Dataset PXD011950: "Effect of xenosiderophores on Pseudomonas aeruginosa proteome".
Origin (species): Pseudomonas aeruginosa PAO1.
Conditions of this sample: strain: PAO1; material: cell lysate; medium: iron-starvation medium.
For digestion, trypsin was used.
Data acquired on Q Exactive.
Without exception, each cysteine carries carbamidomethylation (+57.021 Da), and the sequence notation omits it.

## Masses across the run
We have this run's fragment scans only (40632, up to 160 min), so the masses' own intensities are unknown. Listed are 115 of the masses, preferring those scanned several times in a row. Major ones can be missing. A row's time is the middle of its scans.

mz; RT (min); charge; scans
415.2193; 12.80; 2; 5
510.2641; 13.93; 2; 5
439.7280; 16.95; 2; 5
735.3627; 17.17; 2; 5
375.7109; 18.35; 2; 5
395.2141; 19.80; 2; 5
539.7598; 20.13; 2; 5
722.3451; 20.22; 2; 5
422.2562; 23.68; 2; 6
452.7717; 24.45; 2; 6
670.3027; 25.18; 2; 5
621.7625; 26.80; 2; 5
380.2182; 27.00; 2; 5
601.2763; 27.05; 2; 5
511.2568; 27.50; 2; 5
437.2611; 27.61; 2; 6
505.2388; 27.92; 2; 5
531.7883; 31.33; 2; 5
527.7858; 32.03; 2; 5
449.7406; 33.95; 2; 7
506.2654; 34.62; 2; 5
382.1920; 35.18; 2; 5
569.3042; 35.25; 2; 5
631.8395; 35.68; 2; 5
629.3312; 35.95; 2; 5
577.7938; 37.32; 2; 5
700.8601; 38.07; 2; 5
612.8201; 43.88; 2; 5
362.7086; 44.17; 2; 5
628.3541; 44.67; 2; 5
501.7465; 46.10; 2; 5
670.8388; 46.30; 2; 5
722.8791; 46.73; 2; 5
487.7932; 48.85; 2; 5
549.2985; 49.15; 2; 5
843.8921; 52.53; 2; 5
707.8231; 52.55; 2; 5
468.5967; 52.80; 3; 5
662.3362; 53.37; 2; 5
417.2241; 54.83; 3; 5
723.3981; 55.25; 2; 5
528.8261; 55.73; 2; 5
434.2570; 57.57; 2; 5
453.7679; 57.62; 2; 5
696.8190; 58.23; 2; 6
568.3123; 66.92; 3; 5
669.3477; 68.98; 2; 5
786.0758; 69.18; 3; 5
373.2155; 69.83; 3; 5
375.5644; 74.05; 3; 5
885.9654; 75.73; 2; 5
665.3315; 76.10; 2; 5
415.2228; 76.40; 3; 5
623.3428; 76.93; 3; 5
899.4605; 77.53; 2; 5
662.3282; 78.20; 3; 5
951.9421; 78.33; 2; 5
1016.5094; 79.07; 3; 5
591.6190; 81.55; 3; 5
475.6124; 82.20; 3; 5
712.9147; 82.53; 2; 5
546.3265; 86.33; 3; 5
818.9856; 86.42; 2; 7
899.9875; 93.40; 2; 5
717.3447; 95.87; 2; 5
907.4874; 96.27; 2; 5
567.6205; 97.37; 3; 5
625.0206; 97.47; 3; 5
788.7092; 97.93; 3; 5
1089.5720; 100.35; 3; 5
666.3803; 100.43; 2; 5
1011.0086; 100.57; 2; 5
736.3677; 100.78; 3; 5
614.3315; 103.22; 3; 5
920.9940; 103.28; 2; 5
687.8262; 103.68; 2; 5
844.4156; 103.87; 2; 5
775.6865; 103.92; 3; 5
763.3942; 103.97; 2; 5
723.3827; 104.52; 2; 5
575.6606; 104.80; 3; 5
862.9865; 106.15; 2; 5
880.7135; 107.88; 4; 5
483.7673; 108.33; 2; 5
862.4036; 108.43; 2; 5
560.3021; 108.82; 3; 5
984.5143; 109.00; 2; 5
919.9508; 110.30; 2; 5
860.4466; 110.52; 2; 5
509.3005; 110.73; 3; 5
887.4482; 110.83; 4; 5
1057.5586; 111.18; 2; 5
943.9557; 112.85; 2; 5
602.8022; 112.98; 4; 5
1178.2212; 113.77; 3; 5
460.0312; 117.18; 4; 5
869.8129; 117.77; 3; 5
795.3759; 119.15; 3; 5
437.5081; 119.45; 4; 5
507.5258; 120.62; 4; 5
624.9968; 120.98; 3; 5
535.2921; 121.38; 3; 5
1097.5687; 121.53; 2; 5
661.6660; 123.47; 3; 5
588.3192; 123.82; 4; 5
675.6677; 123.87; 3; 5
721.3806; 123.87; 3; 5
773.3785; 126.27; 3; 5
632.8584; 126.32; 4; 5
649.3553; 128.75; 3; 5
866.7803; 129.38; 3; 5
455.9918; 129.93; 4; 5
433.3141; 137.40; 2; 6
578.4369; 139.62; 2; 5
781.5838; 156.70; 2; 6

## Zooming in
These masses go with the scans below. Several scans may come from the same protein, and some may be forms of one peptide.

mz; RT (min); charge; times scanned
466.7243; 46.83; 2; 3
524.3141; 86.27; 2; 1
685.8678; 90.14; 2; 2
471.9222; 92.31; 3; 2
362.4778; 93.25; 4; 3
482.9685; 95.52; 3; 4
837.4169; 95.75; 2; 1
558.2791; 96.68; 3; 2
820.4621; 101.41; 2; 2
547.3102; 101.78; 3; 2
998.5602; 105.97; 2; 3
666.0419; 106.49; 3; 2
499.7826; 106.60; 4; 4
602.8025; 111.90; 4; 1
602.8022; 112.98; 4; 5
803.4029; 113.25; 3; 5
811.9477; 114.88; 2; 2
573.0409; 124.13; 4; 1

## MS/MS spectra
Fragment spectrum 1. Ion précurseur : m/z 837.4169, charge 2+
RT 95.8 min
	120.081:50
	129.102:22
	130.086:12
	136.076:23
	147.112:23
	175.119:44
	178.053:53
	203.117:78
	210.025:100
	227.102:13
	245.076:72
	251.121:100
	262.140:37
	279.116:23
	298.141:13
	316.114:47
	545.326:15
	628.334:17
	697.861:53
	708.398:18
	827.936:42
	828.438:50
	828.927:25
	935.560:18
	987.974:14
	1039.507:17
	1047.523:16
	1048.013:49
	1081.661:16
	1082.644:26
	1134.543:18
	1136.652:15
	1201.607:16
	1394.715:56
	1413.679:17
Possible sequences:
- FMSGDEAVKYGLIDK at M+1 (confidence 0.90)
From: ATP-dependent Clp protease proteolytic subunit 1 (clpP1, Q9I2U1)
Fragment ions: imm. F at 120.08 | y1-H2O at 129.10 | y1-NH3 at 130.09 | imm. Y at 136.08 | y1 at 147.11 | a2 at 251.12 | y2 at 262.14 | b2 at 279.12 | int(DEA) at 316.11 | y5 at 545.33 | y13^2+ at 697.86 | y6 at 708.40 | y8 at 935.56 | y13 at 1394.72

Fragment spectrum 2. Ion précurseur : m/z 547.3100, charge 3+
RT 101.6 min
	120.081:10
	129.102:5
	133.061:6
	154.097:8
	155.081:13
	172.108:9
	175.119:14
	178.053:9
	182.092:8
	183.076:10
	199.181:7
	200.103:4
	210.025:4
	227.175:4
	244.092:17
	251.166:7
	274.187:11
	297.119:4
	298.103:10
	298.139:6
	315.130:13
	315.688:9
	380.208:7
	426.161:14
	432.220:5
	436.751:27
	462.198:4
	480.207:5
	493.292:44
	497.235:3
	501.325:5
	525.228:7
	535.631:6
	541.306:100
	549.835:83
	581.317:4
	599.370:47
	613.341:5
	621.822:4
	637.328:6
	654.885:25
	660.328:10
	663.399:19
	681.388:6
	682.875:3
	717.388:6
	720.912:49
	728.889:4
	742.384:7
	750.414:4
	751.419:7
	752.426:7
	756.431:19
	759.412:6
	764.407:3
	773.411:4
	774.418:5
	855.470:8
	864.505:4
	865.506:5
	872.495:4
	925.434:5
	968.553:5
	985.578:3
Possible sequences:
- QADQVLLLEEGRLR (confidence 0.99)
From: Probable ATP-binding component of ABC transporter (PA4222, Q9HWG7)
Fragment ions: a2 at 172.11 | y1 at 175.12 | b2-H2O at 182.09 | b2-NH3 at 183.08 | int(LL-CO) at 199.18 | b2 at 200.10 | int(LL) at 227.18 | int(DQ) at 244.09 | y4^2+ at 251.17 | b3-H2O at 297.12 | b3-NH3 at 298.10 | b3 at 315.13 | y5^2+ at 315.69 | y6^2+ at 380.21 | b4-NH3 at 426.16 | y7^2+ at 436.75 | y8^2+ at 493.29 | y4 at 501.33 | b5-NH3 at 525.23 | p-H2O^3+ at 541.31 | y9^2+ at 549.84 | y10^2+ at 599.37 | y5-NH3 at 613.34 | b6-H2O at 637.33 | y11-NH3^2+ at 654.89 | y11^2+ at 663.40 | y12^2+ at 720.91 | y6-NH3 at 742.38 | b7-H2O at 750.41 | y13^2+ at 756.43 | y6 at 759.41 | y7-NH3 at 855.47 | y7 at 872.50 | y8-NH3 at 968.55 | y8 at 985.58
Looks chimeric with: QRPQAVALILDEQR/3 at m/z 546.31, with y3 at 432.22 | b5 at 581.32 | y5 at 660.33 | b7 at 751.42 | y6 at 773.41 | b8 at 864.51

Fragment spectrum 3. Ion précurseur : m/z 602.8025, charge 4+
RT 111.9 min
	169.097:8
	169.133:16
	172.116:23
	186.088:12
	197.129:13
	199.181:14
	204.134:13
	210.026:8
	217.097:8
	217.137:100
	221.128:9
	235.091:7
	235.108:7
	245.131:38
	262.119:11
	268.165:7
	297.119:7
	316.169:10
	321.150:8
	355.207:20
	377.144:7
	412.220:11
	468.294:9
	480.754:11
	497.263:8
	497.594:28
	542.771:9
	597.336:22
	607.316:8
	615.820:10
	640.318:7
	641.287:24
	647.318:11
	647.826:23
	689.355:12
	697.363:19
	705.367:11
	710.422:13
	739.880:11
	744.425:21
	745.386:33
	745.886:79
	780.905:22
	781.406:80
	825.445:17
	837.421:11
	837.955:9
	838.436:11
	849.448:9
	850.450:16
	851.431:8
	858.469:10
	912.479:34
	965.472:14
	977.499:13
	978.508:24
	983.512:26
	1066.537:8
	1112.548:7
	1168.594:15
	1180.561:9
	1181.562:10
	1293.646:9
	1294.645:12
Possible sequences:
- MMIHQPLGGFQGQASDIEIHAK (confidence 0.99)
From: ATP-dependent Clp protease proteolytic subunit 1 (clpP1, Q9I2U1)
Fragment ions: a2 at 235.09 | int(GGF) at 262.12 | int(PLG) at 268.17 | b5^2+ at 321.15 | y3 at 355.21 | y4 at 468.29 | y5 at 597.34 | b12-H2O^2+ at 640.32 | b5 at 641.29 | y6 at 710.42 | y7 at 825.45 | b7 at 851.43 | y8 at 912.48 | b9 at 965.47 | y9 at 983.51 | b10 at 1112.55 | y11 at 1168.59
Looks chimeric with: MIAPVLDEVARDYQGK/3 at m/z 602.31, with y2 at 204.13 | b2 at 245.13 | b3 at 316.17 | y7 at 837.42 | y10 at 1180.56 | y11 at 1293.65

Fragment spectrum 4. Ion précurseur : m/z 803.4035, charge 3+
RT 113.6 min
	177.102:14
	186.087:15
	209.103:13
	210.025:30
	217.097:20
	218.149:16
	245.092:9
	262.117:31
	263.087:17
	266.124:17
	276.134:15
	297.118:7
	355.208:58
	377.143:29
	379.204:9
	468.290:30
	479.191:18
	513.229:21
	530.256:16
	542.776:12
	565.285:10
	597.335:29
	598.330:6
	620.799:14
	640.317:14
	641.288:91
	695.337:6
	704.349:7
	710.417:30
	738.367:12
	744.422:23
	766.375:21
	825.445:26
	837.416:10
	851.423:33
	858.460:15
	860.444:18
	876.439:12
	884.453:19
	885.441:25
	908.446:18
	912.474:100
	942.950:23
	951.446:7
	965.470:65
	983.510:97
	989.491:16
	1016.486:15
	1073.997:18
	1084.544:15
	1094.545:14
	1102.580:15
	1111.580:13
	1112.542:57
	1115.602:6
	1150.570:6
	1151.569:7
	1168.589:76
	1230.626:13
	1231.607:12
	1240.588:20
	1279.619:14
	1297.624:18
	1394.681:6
Same neutral mass as scan 3, in a different charge state, but 2 min later. Recurring here: scan 3's y3, y4, y5, y6, y7, y8, y9 and y11.
Possible sequences:
- MMIHQPLGGFQGQASDIEIHAK (confidence 0.99)
From: ATP-dependent Clp protease proteolytic subunit 1 (clpP1, Q9I2U1)
Fragment ions: int(QG) at 186.09 | int(HA) at 209.10 | y2 at 218.15 | int(GGF) at 262.12 | b2 at 263.09 | int(HQ) at 266.12 | int(FQ) at 276.13 | y3 at 355.21 | y4 at 468.29 | b4 at 513.23 | y5 at 597.34 | b11^2+ at 620.80 | b5 at 641.29 | y6 at 710.42 | y7 at 825.45 | b7 at 851.42 | y17^2+ at 884.45 | b8 at 908.45 | y8 at 912.47 | b9 at 965.47 | y9 at 983.51 | a10 at 1084.54 | y10 at 1111.58 | b10 at 1112.54 | y11-H2O at 1150.57 | y11-NH3 at 1151.57 | y11 at 1168.59 | b11 at 1240.59 | b12 at 1297.62

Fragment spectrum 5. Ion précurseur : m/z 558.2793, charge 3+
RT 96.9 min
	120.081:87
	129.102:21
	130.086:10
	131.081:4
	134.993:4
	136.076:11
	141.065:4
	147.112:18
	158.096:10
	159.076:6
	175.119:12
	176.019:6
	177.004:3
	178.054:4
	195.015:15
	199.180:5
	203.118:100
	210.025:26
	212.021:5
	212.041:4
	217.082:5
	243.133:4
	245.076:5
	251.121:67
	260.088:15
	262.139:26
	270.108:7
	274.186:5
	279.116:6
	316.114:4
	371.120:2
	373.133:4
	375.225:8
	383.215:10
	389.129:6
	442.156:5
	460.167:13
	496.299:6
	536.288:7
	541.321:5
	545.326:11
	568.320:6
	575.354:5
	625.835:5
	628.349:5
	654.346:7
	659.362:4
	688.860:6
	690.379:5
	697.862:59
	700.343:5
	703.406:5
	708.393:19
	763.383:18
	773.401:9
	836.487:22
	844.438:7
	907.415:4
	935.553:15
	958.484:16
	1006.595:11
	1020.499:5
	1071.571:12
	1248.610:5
Possible sequences:
- FMSGDEAVKYGLIDK (confidence 0.99)
From: ATP-dependent Clp protease proteolytic subunit 1 (clpP1, Q9I2U1)
Fragment ions: imm. F at 120.08 | y1-H2O at 129.10 | y1-NH3 at 130.09 | imm. Y at 136.08 | y1 at 147.11 | int(DE-CO) at 217.08 | int(DE) at 245.08 | a2 at 251.12 | int(SGD) at 260.09 | y2 at 262.14 | b2 at 279.12 | int(DEA) at 316.11 | int(GDEA) at 373.13 | y3 at 375.23 | int(SGDE) at 389.13 | y5 at 545.33 | y10^2+ at 568.32 | y11^2+ at 625.84 | y12^2+ at 654.35 | y13-H2O^2+ at 688.86 | y6-H2O at 690.38 | y13^2+ at 697.86 | y6 at 708.39 | y14^2+ at 763.38 | y7 at 836.49 | y8 at 935.55 | y9 at 1006.60
Looks chimeric with: ASEMAILNANYIAHR/3 at m/z 558.62, with b2 at 159.08 | y1 at 175.12 | y3 at 383.22 | y4 at 496.30 | y5 at 659.36 | y6 at 773.40 | y7 at 844.44 | y8 at 958.48 | y9 at 1071.57

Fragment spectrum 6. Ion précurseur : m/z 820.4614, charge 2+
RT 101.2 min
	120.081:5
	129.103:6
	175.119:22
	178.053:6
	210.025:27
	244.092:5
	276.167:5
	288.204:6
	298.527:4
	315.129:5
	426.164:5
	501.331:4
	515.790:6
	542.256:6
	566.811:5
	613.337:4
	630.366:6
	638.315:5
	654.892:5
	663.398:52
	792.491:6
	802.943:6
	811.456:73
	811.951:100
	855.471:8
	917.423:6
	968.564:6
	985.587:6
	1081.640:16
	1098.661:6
The same neutral mass as scan 2, at another charge and at about the same time. The peaks in common include scan 2's b3, y1, y4, y8 and y11^2+.
Possible sequences:
- QADQVLLLEEGRLR (confidence 0.99)
From: Probable ATP-binding component of ABC transporter (PA4222, Q9HWG7)
Fragment ions: y1 at 175.12 | int(DQ) at 244.09 | y2 at 288.20 | b3 at 315.13 | b4-NH3 at 426.16 | y4 at 501.33 | b5 at 542.26 | y5-NH3 at 613.34 | y5 at 630.37 | b6-NH3 at 638.32 | y11-NH3^2+ at 654.89 | y11^2+ at 663.40 | p-H2O^2+ at 811.46 | p-NH3^2+ at 811.95 | y7-NH3 at 855.47 | y8-NH3 at 968.56 | y8 at 985.59 | y9-NH3 at 1081.64 | y9 at 1098.66

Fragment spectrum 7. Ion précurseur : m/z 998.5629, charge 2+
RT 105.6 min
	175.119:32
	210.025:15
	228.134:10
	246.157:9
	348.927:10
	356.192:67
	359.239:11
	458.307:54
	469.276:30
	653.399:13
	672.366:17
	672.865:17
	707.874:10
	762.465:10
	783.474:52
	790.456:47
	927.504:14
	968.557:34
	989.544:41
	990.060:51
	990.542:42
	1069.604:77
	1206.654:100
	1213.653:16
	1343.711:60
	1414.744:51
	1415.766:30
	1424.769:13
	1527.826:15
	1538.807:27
Possible sequences:
- LNQILAHHTGQPLDVIAR (confidence 0.99)
From: ATP-dependent Clp protease proteolytic subunit 1 (clpP1, Q9I2U1)
Fragment ions: y1 at 175.12 | b2 at 228.13 | y2 at 246.16 | b3 at 356.19 | y3 at 359.24 | y4 at 458.31 | b4 at 469.28 | b6 at 653.40 | y12^2+ at 672.37 | y12^2+ M+1 at 672.87 | y13^2+ at 707.87 | a7 at 762.47 | y7 at 783.47 | b7 at 790.46 | b8 at 927.50 | y9 at 968.56 | p-H2O^2+ at 989.54 | p-NH3^2+ at 990.06 | y10 at 1069.60 | y11 at 1206.65 | b11 at 1213.65 | y12 at 1343.71 | y13 at 1414.74 | y14 at 1527.83 | b14 at 1538.81

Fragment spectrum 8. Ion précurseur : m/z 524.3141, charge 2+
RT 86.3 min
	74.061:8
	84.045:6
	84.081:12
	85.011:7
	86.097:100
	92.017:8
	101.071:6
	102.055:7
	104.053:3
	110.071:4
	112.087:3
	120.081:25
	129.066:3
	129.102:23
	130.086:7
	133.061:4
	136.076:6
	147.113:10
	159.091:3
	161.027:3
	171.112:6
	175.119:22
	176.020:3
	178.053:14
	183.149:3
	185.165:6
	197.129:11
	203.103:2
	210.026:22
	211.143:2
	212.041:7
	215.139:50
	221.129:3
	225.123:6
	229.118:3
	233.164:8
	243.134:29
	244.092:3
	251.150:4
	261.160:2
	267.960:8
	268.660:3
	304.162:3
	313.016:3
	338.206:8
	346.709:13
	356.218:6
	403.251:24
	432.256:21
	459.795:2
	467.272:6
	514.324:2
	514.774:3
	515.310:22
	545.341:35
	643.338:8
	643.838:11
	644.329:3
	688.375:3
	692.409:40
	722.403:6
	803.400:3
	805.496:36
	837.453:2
Possible sequences:
- EILFIKER (confidence 0.99)
From: ATP-dependent Clp protease proteolytic subunit 1 (clpP1, Q9I2U1)
Fragment ions: imm. E-H2O at 84.05 | imm. K-NH3 at 84.08 | imm. L/I at 86.10 | a1 at 102.06 | imm. R-NH3 at 112.09 | imm. F at 120.08 | y1 at 175.12 | a2 at 215.14 | b2-H2O at 225.12 | int(LF-CO) at 233.16 | b2 at 243.13 | int(LF) at 261.16 | y2 at 304.16 | b3-H2O at 338.21 | y5^2+ at 346.71 | b3 at 356.22 | y6^2+ at 403.25 | y3 at 432.26 | y7^2+ at 459.80 | p-H2O^2+ at 515.31 | y4 at 545.34 | y5 at 692.41 | y6 at 805.50

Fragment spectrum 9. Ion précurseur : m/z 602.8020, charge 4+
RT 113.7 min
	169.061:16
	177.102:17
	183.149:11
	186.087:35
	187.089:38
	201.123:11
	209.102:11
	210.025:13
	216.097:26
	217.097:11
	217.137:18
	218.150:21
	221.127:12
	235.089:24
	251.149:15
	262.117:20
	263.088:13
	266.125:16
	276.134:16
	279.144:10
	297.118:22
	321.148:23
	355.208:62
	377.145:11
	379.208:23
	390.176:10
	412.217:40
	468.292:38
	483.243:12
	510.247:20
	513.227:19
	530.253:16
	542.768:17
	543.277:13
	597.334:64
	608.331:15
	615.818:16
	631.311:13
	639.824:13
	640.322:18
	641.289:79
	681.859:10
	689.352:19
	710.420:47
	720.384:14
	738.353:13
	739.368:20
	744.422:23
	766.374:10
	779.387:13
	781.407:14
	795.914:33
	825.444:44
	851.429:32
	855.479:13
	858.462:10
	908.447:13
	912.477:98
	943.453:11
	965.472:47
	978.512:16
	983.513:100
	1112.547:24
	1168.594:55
Same precursor as scan 3, but 2 min later. Shared peaks include scan 3's y3, y4, y5, y6, y7, y8, y9 and y11.
Possible sequences:
- MMIHQPLGGFQGQASDIEIHAK (confidence 0.99)
From: ATP-dependent Clp protease proteolytic subunit 1 (clpP1, Q9I2U1)
Fragment ions: int(QG) at 186.09 | y2-NH3 at 201.12 | int(HA) at 209.10 | y2 at 218.15 | int(IH) at 251.15 | int(GGF) at 262.12 | b2 at 263.09 | int(HQ) at 266.13 | int(FQ) at 276.13 | b5^2+ at 321.15 | y3 at 355.21 | int(IHQ) at 379.21 | int(GGFQ) at 390.18 | y4 at 468.29 | int(MIHQ) at 510.25 | b4 at 513.23 | y5 at 597.33 | y12-H2O^2+ at 639.82 | y12-NH3^2+ at 640.32 | b5 at 641.29 | y6 at 710.42 | y15^2+ at 779.39 | y7 at 825.44 | b7 at 851.43 | b8 at 908.45 | y8 at 912.48 | b9 at 965.47 | y9 at 983.51 | y11 at 1168.59

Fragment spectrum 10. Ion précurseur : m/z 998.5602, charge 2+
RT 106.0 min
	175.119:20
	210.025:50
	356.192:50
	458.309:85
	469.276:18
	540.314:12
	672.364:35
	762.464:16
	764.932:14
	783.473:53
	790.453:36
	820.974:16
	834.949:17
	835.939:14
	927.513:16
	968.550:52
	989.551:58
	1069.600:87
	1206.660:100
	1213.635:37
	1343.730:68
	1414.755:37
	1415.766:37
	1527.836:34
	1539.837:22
The same precursor as scan 7 and at about the same time. The peaks in common include that scan's y7, y9, y10, y11, y12, y12^2+, y13 and y14.
Possible sequences:
- LNQILAHHTGQPLDVIAR (confidence 0.99)
From: ATP-dependent Clp protease proteolytic subunit 1 (clpP1, Q9I2U1)
Fragment ions: y1 at 175.12 | b3 at 356.19 | y4 at 458.31 | b4 at 469.28 | y12^2+ at 672.36 | a7 at 762.46 | y7 at 783.47 | b7 at 790.45 | y15^2+ at 820.97 | b8 at 927.51 | y9 at 968.55 | p-H2O^2+ at 989.55 | y10 at 1069.60 | y11 at 1206.66 | b11 at 1213.64 | y12 at 1343.73 | y13 at 1414.76 | y13 M+1 at 1415.77 | y14 at 1527.84

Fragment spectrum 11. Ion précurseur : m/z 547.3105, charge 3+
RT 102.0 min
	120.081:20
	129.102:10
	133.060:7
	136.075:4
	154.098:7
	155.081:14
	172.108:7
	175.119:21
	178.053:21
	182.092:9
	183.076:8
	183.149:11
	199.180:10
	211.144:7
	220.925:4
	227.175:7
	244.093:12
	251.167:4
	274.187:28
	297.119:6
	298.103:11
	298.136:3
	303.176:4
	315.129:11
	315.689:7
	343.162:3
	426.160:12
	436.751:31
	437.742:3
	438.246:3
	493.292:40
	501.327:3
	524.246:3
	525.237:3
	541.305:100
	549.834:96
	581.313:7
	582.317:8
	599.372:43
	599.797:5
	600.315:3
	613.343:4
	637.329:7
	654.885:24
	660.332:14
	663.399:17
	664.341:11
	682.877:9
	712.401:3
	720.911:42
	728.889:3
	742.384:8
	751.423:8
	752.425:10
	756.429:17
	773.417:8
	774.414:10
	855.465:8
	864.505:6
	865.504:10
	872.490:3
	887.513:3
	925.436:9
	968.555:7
Same neutral mass as scan 6, at another charge. Shared peaks include that scan's b3, y1, y4 and y11^2+.
Possible sequences:
- QADQVLLLEEGRLR (confidence 0.99)
From: Probable ATP-binding component of ABC transporter (PA4222, Q9HWG7)
Fragment ions: a2 at 172.11 | y1 at 175.12 | b2-H2O at 182.09 | b2-NH3 at 183.08 | int(LL-CO) at 199.18 | int(LL) at 227.18 | int(DQ) at 244.09 | y4^2+ at 251.17 | b3-H2O at 297.12 | b3-NH3 at 298.10 | b3 at 315.13 | y5^2+ at 315.69 | int(DQV) at 343.16 | b4-NH3 at 426.16 | y7^2+ at 436.75 | y8^2+ at 493.29 | y4 at 501.33 | b5-H2O at 524.25 | p-H2O^3+ at 541.31 | y9^2+ at 549.83 | y10^2+ at 599.37 | y5-NH3 at 613.34 | b6-H2O at 637.33 | y11-NH3^2+ at 654.89 | y11^2+ at 663.40 | y12-NH3^2+ at 712.40 | y12^2+ at 720.91 | y6-NH3 at 742.38 | y13^2+ at 756.43 | y7-NH3 at 855.47 | y7 at 872.49 | y8-NH3 at 968.56

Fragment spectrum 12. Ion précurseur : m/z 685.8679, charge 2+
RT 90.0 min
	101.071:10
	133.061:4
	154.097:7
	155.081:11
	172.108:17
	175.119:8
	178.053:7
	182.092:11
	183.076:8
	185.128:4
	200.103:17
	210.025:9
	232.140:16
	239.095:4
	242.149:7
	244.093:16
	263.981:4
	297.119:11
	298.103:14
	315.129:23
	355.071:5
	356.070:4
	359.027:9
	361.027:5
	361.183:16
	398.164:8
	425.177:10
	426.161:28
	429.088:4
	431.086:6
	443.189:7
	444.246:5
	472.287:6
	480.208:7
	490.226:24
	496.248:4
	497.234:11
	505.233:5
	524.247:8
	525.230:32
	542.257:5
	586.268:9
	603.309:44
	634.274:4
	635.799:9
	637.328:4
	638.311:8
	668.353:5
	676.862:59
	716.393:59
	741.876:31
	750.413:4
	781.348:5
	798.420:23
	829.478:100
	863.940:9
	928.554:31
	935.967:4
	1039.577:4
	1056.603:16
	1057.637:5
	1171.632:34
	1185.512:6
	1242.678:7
Relative to scan 2, this peptide measures about 269.19 Da lighter. Recurring here: that scan's b2, b3 and y1. Moved by the same mass: scan 2's y4 to 232.14 (y2 here), y6 to 490.23 (y4 here), y7 to 603.31 (y5 here), y8 to 716.39 (y6 here).
Possible sequences:
- QADQVLLLEEGR (confidence 0.99)
From: Probable ATP-binding component of ABC transporter (PA4222, Q9HWG7)
Fragment ions: a1 at 101.07 | a2 at 172.11 | y1 at 175.12 | b2-H2O at 182.09 | b2-NH3 at 183.08 | b2 at 200.10 | y2 at 232.14 | int(DQ) at 244.09 | b3-H2O at 297.12 | b3-NH3 at 298.10 | b3 at 315.13 | y3 at 361.18 | b4-H2O at 425.18 | b4-NH3 at 426.16 | b4 at 443.19 | y4 at 490.23 | b5-H2O at 524.25 | b5-NH3 at 525.23 | b5 at 542.26 | y5 at 603.31 | b6-H2O at 637.33 | b6-NH3 at 638.31 | p-H2O^2+ at 676.86 | y6 at 716.39 | b7-H2O at 750.41 | y7 at 829.48 | y8 at 928.55 | y9-NH3 at 1039.58 | y9 at 1056.60 | y10 at 1171.63 | y11 at 1242.68

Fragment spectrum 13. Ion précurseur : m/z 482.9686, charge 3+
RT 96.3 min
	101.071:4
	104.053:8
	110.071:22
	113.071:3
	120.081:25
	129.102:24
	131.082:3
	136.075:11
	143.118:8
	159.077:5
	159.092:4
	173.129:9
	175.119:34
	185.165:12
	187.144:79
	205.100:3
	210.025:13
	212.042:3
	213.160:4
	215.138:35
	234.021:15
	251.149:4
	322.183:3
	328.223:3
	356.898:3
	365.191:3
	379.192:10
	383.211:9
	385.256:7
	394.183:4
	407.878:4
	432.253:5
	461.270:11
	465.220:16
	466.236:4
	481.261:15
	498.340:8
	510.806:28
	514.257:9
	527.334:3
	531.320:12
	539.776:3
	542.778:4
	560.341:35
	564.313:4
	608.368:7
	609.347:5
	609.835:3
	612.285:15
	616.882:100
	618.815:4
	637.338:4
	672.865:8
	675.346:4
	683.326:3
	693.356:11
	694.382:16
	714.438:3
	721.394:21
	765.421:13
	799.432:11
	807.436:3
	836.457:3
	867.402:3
Possible sequences:
- TLLVVTHRPALAR (confidence 0.99)
From: Probable ATP-binding component of ABC transporter (PA4222, Q9HWG7)
Fragment ions: imm. H at 110.07 | y1 at 175.12 | int(LV-CO) at 185.17 | a2 at 187.14 | int(LV) at 213.16 | b2 at 215.14 | b3 at 328.22 | y8^2+ at 461.27 | y9^2+ at 510.81 | y5 at 527.33 | y10^2+ at 560.34 | y11-NH3^2+ at 608.37 | y11^2+ at 616.88
Looks chimeric with: HGQAAFAAYVEKR/3 at m/z 483.25, with b4 at 394.18 | y3 at 432.25 | b5 at 465.22 | y4 at 531.32 | b6 at 612.29 | b7 at 683.33 | y6 at 765.42 | y7 at 836.46

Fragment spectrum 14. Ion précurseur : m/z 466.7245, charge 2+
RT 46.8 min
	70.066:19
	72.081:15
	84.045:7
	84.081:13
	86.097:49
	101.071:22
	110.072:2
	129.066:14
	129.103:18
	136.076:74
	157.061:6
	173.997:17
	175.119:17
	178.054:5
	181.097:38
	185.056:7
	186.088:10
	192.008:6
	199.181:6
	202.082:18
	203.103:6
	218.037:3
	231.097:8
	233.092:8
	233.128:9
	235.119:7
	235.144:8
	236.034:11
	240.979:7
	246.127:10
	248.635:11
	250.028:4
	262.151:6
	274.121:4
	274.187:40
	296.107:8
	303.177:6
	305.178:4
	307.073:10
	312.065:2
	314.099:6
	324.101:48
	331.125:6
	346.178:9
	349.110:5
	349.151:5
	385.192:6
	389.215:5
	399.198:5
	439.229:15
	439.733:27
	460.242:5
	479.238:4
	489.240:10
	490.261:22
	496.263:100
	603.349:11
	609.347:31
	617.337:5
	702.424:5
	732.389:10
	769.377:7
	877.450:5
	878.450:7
Possible sequences:
- YCLPHSR (confidence 0.99)
From: ATP-dependent Clp protease proteolytic subunit 1 (clpP1, Q9I2U1)
Fragment ions: imm. P at 70.07 | imm. L/I at 86.10 | imm. H at 110.07 | imm. Y at 136.08 | y1 at 175.12 | int(PH) at 235.12 | int(CL-CO) at 246.13 | y4^2+ at 248.64 | y2 at 262.15 | int(CL) at 274.12 | a2 at 296.11 | y5^2+ at 305.18 | b2 at 324.10 | y6^2+ at 385.19 | y4-NH3 at 479.24 | y4 at 496.26 | y5 at 609.35 | y6 at 769.38
Looks chimeric with: SNELTDVR/2 at m/z 467.24, with b2 at 202.08 | y2 at 274.19 | b3 at 331.13 | y3 at 389.22 | y4 at 490.26 | y5 at 603.35 | y6 at 732.39

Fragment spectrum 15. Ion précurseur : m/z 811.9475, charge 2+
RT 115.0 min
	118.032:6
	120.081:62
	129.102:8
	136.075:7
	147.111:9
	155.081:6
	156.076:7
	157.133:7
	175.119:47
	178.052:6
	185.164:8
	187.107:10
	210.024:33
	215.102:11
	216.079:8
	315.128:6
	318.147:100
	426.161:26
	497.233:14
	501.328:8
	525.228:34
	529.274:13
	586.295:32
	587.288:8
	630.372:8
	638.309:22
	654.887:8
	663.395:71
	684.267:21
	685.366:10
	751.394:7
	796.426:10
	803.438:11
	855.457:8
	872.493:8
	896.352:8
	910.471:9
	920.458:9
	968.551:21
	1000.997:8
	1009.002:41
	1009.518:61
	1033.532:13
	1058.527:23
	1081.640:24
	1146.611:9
Compared with scan 2, the neutral mass is about 17.03 Da lighter. The peaks in common include scan 2's y1, y4, y7 and y11^2+.
Possible sequences:
- (pyro)-QADQVLLLEEGRLR (confidence 0.99)
From: Probable ATP-binding component of ABC transporter (PA4222, Q9HWG7)
Fragment ions: a2 at 155.08 | y1 at 175.12 | int(ADQ) at 315.13 | b4 at 426.16 | a5 at 497.23 | y4 at 501.33 | b5 at 525.23 | y5 at 630.37 | b6 at 638.31 | y11-NH3^2+ at 654.89 | y11^2+ at 663.40 | b7 at 751.39 | p-NH3^2+ at 803.44 | y7-NH3 at 855.46 | y7 at 872.49 | y8-NH3 at 968.55 | y9-NH3 at 1081.64

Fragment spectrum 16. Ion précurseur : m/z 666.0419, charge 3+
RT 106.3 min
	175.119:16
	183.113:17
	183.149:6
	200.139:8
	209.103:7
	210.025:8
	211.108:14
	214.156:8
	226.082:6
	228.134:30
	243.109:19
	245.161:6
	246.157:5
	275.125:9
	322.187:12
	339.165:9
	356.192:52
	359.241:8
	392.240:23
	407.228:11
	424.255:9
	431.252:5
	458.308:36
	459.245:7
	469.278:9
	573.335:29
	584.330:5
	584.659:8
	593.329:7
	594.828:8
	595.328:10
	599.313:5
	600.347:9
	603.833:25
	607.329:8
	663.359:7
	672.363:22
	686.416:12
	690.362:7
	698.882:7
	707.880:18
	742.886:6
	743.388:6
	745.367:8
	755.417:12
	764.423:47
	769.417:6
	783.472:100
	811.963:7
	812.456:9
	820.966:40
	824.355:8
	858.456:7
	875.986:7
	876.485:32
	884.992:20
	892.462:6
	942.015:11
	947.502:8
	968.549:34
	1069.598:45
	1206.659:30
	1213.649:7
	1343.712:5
Same neutral mass as scan 10, in a different charge state and at about the same time. Recurring here: that scan's y4, y7, y9, y10, y11, y12, y12^2+ and y15^2+.
Possible sequences:
- LNQILAHHTGQPLDVIAR (confidence 0.99)
From: ATP-dependent Clp protease proteolytic subunit 1 (clpP1, Q9I2U1)
Fragment ions: y1 at 175.12 | a2 at 200.14 | int(AH) at 209.10 | b2-NH3 at 211.11 | b2 at 228.13 | int(NQ) at 243.11 | y2 at 246.16 | int(HH) at 275.13 | int(LAH) at 322.19 | b3-NH3 at 339.17 | b3 at 356.19 | y3 at 359.24 | y7^2+ at 392.24 | y4 at 458.31 | int(LAHH) at 459.25 | b4 at 469.28 | y5 at 573.34 | y11-H2O^2+ at 594.83 | y11-H2O^2+ M+1 at 595.33 | y11^2+ at 603.83 | b11^2+ at 607.33 | y12-H2O^2+ at 663.36 | y12^2+ at 672.36 | y6 at 686.42 | y13-H2O^2+ at 698.88 | y13^2+ at 707.88 | y14-H2O^2+ at 755.42 | y14^2+ at 764.42 | y7 at 783.47 | y15-H2O^2+ at 811.96 | y15-NH3^2+ at 812.46 | y15^2+ at 820.97 | b16^2+ at 875.99 | y16-NH3^2+ at 876.49 | y16^2+ at 884.99 | y17^2+ at 942.02 | y9 at 968.55 | y10 at 1069.60 | y11 at 1206.66 | b11 at 1213.65 | y12 at 1343.71

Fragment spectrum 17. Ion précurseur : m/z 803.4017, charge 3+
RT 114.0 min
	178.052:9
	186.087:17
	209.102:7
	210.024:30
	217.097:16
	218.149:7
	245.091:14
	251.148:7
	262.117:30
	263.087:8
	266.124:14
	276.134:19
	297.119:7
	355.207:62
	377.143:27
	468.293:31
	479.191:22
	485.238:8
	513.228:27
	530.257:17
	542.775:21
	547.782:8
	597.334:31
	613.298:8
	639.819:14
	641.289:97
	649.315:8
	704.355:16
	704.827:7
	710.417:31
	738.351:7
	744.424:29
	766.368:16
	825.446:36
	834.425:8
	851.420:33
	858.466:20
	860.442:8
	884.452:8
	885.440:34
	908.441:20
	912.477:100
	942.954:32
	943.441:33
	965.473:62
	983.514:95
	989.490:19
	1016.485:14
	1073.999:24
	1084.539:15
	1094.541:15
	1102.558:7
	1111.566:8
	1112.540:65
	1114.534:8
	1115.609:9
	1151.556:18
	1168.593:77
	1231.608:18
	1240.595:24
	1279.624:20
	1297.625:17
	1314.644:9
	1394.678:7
The same neutral mass as scan 3, at another charge, but 2 min later. The peaks in common include scan 3's y3, y4, y5, y6, y7, y8, y9 and y11.
Possible sequences:
- MMIHQPLGGFQGQASDIEIHAK (confidence 0.99)
From: ATP-dependent Clp protease proteolytic subunit 1 (clpP1, Q9I2U1)
Fragment ions: int(QG) at 186.09 | int(HA) at 209.10 | y2 at 218.15 | int(IH) at 251.15 | int(GGF) at 262.12 | b2 at 263.09 | int(HQ) at 266.12 | int(FQ) at 276.13 | y3 at 355.21 | y4 at 468.29 | a4 at 485.24 | b4 at 513.23 | y10-NH3^2+ at 547.78 | y5 at 597.33 | a5 at 613.30 | y12-H2O^2+ at 639.82 | b5 at 641.29 | b12^2+ at 649.32 | b13-NH3^2+ at 704.83 | y6 at 710.42 | b6 at 738.35 | y7 at 825.45 | b7 at 851.42 | y17^2+ at 884.45 | b8 at 908.44 | y8 at 912.48 | b9 at 965.47 | y9 at 983.51 | a10 at 1084.54 | b10-H2O at 1094.54 | y10 at 1111.57 | b10 at 1112.54 | y11-NH3 at 1151.56 | y11 at 1168.59 | b11 at 1240.60 | b12-H2O at 1279.62 | b12 at 1297.63

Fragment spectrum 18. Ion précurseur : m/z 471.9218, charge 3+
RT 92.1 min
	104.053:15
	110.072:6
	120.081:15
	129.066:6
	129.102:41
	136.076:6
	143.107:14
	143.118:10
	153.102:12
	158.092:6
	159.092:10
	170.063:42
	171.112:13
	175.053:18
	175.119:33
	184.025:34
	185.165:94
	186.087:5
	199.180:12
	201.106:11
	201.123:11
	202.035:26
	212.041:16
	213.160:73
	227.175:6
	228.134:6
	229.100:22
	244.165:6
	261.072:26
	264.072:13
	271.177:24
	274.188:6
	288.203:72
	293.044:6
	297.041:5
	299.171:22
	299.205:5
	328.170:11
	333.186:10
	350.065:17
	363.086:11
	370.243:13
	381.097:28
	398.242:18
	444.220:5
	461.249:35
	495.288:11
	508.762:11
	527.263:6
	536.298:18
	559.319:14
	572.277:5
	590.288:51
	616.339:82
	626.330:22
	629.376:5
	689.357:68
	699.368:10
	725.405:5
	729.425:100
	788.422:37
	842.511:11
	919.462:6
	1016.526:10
Possible sequences:
- AGGLVPMVVEQSAR (confidence 0.99)
From: ATP-dependent Clp protease proteolytic subunit 1 (clpP1, Q9I2U1)
Fragment ions: imm. M at 104.05 | b2 at 129.07 | a3 at 158.09 | y1 at 175.12 | b3 at 186.09 | int(GGL) at 228.13 | a4 at 271.18 | b4 at 299.17 | int(VPM) at 328.17 | y3 at 333.19 | a5 at 370.24 | b5 at 398.24 | y4-NH3 at 444.22 | y4 at 461.25 | b6 at 495.29 | y9^2+ at 508.76 | y5-H2O at 572.28 | y5 at 590.29 | b7 at 626.33 | y6 at 689.36 | b8 at 725.41 | y7 at 788.42 | y8 at 919.46 | y9 at 1016.53

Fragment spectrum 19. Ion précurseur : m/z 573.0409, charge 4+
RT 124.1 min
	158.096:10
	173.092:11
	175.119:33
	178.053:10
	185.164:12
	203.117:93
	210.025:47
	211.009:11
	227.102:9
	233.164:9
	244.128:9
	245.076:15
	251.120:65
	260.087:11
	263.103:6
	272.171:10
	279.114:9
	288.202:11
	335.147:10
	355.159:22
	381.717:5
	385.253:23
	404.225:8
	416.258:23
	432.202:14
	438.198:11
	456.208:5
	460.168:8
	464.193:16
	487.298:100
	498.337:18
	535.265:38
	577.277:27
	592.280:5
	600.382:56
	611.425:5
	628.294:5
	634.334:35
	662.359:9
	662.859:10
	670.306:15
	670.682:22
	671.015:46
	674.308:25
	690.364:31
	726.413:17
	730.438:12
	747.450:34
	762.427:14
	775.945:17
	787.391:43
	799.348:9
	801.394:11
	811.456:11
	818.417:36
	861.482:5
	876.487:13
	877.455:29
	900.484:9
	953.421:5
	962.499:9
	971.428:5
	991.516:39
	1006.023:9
Possible sequences:
- FMSGDEAVKYGLIDKVMTQR at M+1 (confidence 0.99)
From: ATP-dependent Clp protease proteolytic subunit 1 (clpP1, Q9I2U1)
Fragment ions: y1 at 175.12 | a2 at 251.12 | int(SGD) at 260.09 | b2 at 279.11 | y6^2+ at 381.72 | y3 at 404.23 | y4 at 535.27 | y5 at 634.33 | y11^2+ at 662.36 | y11^2+ M+1 at 662.86 | y18^3+ at 670.68 | y18^3+ M+1 at 671.02 | y6 at 762.43 | y13^2+ at 775.95 | y14^2+ at 811.46 | y7 at 877.46

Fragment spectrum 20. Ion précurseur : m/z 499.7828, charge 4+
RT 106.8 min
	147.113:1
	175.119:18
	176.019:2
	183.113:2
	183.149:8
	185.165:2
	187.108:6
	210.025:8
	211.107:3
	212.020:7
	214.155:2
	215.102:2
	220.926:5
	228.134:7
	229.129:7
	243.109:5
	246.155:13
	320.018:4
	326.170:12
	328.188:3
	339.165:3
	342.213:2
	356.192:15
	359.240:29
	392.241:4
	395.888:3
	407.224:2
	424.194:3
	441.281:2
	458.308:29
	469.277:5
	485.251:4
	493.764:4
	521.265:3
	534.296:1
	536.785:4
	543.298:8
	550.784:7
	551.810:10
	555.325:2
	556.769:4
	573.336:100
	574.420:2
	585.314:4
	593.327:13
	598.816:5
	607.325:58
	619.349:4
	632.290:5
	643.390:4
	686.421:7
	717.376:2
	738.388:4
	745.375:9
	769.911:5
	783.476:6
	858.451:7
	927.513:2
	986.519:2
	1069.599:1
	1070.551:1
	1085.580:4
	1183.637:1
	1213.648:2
Same neutral mass as scan 16, in a different charge state and at about the same time. The peaks in common include that scan's y2, y3, y4, y5, y6, y7, y7^2+ and y10.
Possible sequences:
- LNQILAHHTGQPLDVIAR (confidence 0.99)
From: ATP-dependent Clp protease proteolytic subunit 1 (clpP1, Q9I2U1)
Fragment ions: y1 at 175.12 | int(DV-CO) at 187.11 | b2-NH3 at 211.11 | int(DV) at 215.10 | b2 at 228.13 | y2-NH3 at 229.13 | int(NQ) at 243.11 | y2 at 246.16 | int(PLD) at 326.17 | int(LDV) at 328.19 | b3-NH3 at 339.17 | y3-NH3 at 342.21 | b3 at 356.19 | y3 at 359.24 | y7^2+ at 392.24 | int(HTGQ) at 424.19 | y4-NH3 at 441.28 | y4 at 458.31 | b4 at 469.28 | b10-H2O^2+ at 534.30 | b10^2+ at 543.30 | y5-H2O at 555.33 | y5 at 573.34 | b11-NH3^2+ at 598.82 | b11^2+ at 607.33 | y6 at 686.42 | b14^2+ at 769.91 | y7 at 783.48 | b8 at 927.51 | y10 at 1069.60 | b10 at 1085.58 | b11 at 1213.65

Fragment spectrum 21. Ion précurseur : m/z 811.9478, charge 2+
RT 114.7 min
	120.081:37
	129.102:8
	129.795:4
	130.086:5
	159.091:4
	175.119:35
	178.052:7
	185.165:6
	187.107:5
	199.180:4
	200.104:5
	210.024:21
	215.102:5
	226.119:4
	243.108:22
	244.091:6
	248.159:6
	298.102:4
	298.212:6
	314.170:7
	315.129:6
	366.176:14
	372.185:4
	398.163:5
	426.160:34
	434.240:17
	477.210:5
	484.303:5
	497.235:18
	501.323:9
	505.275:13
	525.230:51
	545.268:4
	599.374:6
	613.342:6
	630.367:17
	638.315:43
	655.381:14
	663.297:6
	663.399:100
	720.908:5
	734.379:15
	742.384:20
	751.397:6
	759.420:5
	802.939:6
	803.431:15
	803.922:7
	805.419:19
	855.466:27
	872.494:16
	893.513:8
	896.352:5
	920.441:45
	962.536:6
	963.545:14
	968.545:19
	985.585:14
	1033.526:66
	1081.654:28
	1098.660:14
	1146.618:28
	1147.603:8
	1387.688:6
The same precursor as scan 15 and at about the same time. The peaks in common include that scan's b5, b6, b7, y1, y4, y5, y7 and y11^2+.
Possible sequences:
- (pyro)-QADQVLLLEEGRLR (confidence 0.99)
From: Probable ATP-binding component of ABC transporter (PA4222, Q9HWG7)
Fragment ions: y1 at 175.12 | int(DQ) at 244.09 | b3 at 298.10 | int(ADQ) at 315.13 | a4 at 398.16 | b4 at 426.16 | y4-NH3 at 484.30 | a5 at 497.24 | y4 at 501.32 | b5 at 525.23 | y10^2+ at 599.37 | y5-NH3 at 613.34 | y5 at 630.37 | b6 at 638.32 | y11^2+ at 663.40 | y12^2+ at 720.91 | y6-NH3 at 742.38 | b7 at 751.40 | p-H2O^2+ at 802.94 | p-NH3^2+ at 803.43 | y7-NH3 at 855.47 | y7 at 872.49 | y8-NH3 at 968.55 | y8 at 985.59 | y9 at 1098.66
Looks chimeric with: FSNQLLDATQAWTK/2 at m/z 811.91, with y2 at 248.16 | y3 at 434.24 | b4 at 477.21 | y4 at 505.28 | y6 at 734.38 | y7 at 805.42 | y8 at 920.44 | y9 at 1033.53 | y10 at 1146.62

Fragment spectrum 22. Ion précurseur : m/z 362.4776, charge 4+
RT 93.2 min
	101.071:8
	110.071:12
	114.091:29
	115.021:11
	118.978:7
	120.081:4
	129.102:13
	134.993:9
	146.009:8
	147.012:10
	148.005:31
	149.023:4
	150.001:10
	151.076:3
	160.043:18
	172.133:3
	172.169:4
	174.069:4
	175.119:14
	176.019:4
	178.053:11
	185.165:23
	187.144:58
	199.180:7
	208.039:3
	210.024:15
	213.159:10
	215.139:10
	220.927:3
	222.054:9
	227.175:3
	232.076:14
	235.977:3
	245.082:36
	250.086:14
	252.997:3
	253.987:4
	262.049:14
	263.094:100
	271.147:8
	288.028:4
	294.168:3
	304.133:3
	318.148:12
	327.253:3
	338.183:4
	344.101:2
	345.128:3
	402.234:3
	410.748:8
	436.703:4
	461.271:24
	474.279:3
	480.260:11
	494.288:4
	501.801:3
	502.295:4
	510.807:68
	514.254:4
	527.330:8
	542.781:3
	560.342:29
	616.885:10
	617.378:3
The same neutral mass as scan 13, in a different charge state, but 3 min earlier. The peaks in common include that scan's b2, y1, y5, y8^2+, y9^2+, y10^2+ and y11^2+.
Possible sequences:
- TLLVVTHRPALAR (confidence 0.99)
From: Probable ATP-binding component of ABC transporter (PA4222, Q9HWG7)
Fragment ions: imm. H at 110.07 | y1 at 175.12 | a2 at 187.14 | b2 at 215.14 | int(VTH) at 338.18 | y7-NH3^2+ at 402.23 | y7^2+ at 410.75 | y8^2+ at 461.27 | y9-H2O^2+ at 501.80 | y9-NH3^2+ at 502.30 | y9^2+ at 510.81 | y5 at 527.33 | y10^2+ at 560.34 | y11^2+ at 616.89

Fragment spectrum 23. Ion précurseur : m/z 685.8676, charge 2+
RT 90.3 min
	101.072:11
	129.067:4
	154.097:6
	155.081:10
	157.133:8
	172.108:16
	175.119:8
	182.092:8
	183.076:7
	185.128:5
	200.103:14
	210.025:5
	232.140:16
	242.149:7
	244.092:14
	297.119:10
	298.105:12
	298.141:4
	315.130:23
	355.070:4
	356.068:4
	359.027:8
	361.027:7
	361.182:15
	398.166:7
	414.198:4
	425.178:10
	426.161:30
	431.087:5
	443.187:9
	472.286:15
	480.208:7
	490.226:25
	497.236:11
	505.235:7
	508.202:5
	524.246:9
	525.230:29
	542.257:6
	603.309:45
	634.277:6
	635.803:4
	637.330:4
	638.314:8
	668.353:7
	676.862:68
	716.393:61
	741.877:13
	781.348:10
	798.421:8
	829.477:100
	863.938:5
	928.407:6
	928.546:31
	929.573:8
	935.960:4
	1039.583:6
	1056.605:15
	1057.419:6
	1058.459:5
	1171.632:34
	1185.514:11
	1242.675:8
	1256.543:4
Same precursor as scan 12 and at about the same time. The peaks in common include that scan's y4, y5, y6, y7, y8, y9, y10 and y11.
Possible sequences:
- QADQVLLLEEGR (confidence 0.99)
From: Probable ATP-binding component of ABC transporter (PA4222, Q9HWG7)
Fragment ions: a1 at 101.07 | a2 at 172.11 | y1 at 175.12 | b2-H2O at 182.09 | b2-NH3 at 183.08 | b2 at 200.10 | y2 at 232.14 | int(DQ) at 244.09 | b3-H2O at 297.12 | b3-NH3 at 298.11 | b3 at 315.13 | y3 at 361.18 | int(ADQV) at 414.20 | b4-H2O at 425.18 | b4-NH3 at 426.16 | b4 at 443.19 | y4 at 490.23 | b5-H2O at 524.25 | b5-NH3 at 525.23 | b5 at 542.26 | y5 at 603.31 | b6-H2O at 637.33 | b6-NH3 at 638.31 | p-H2O^2+ at 676.86 | y6 at 716.39 | y7 at 829.48 | y8 at 928.55 | y9-NH3 at 1039.58 | y9 at 1056.61 | y10 at 1171.63 | y11 at 1242.68

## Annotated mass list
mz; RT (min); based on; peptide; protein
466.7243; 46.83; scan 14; YCLPHSR; clpP1
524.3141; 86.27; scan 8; EILFIKER; clpP1
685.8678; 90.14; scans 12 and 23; QADQVLLLEEGR; Probable ATP-binding component of ABC transporter (Q9HWG7)
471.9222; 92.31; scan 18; AGGLVPMVVEQSAR; clpP1
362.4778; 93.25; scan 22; TLLVVTHRPALAR; Probable ATP-binding component of ABC transporter (Q9HWG7)
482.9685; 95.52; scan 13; TLLVVTHRPALAR; Probable ATP-binding component of ABC transporter (Q9HWG7)
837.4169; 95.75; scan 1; FMSGDEAVKYGLIDK at M+1; clpP1
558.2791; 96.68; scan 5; FMSGDEAVKYGLIDK; clpP1
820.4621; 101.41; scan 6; QADQVLLLEEGRLR; Probable ATP-binding component of ABC transporter (Q9HWG7)
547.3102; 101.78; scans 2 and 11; QADQVLLLEEGRLR; Probable ATP-binding component of ABC transporter (Q9HWG7)
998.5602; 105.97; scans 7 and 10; LNQILAHHTGQPLDVIAR; clpP1
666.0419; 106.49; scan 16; LNQILAHHTGQPLDVIAR; clpP1
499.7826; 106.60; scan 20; LNQILAHHTGQPLDVIAR; clpP1
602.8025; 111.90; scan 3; MMIHQPLGGFQGQASDIEIHAK; clpP1
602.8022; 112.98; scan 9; MMIHQPLGGFQGQASDIEIHAK; clpP1
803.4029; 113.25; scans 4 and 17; MMIHQPLGGFQGQASDIEIHAK; clpP1
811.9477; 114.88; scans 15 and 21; (pyro)-QADQVLLLEEGRLR; Probable ATP-binding component of ABC transporter (Q9HWG7)
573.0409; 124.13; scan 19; FMSGDEAVKYGLIDKVMTQR at M+1; clpP1

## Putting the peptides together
- Scans 1, 3, 4, 5, 7, 8, 9, 10, 14, 16, 17, 18, 19 and 20: 7 peptides of ATP-dependent Clp protease proteolytic subunit 1 (clpP1, Q9I2U1). These scans cover residues 16-29, 129-183 and 190-209 of its 213 residues.
- Scans 2, 6, 11, 12, 13, 15, 21, 22 and 23: 3 peptides of Probable ATP-binding component of ABC transporter (PA4222, Q9HWG7). These scans cover residues 515-541 of its 574 residues.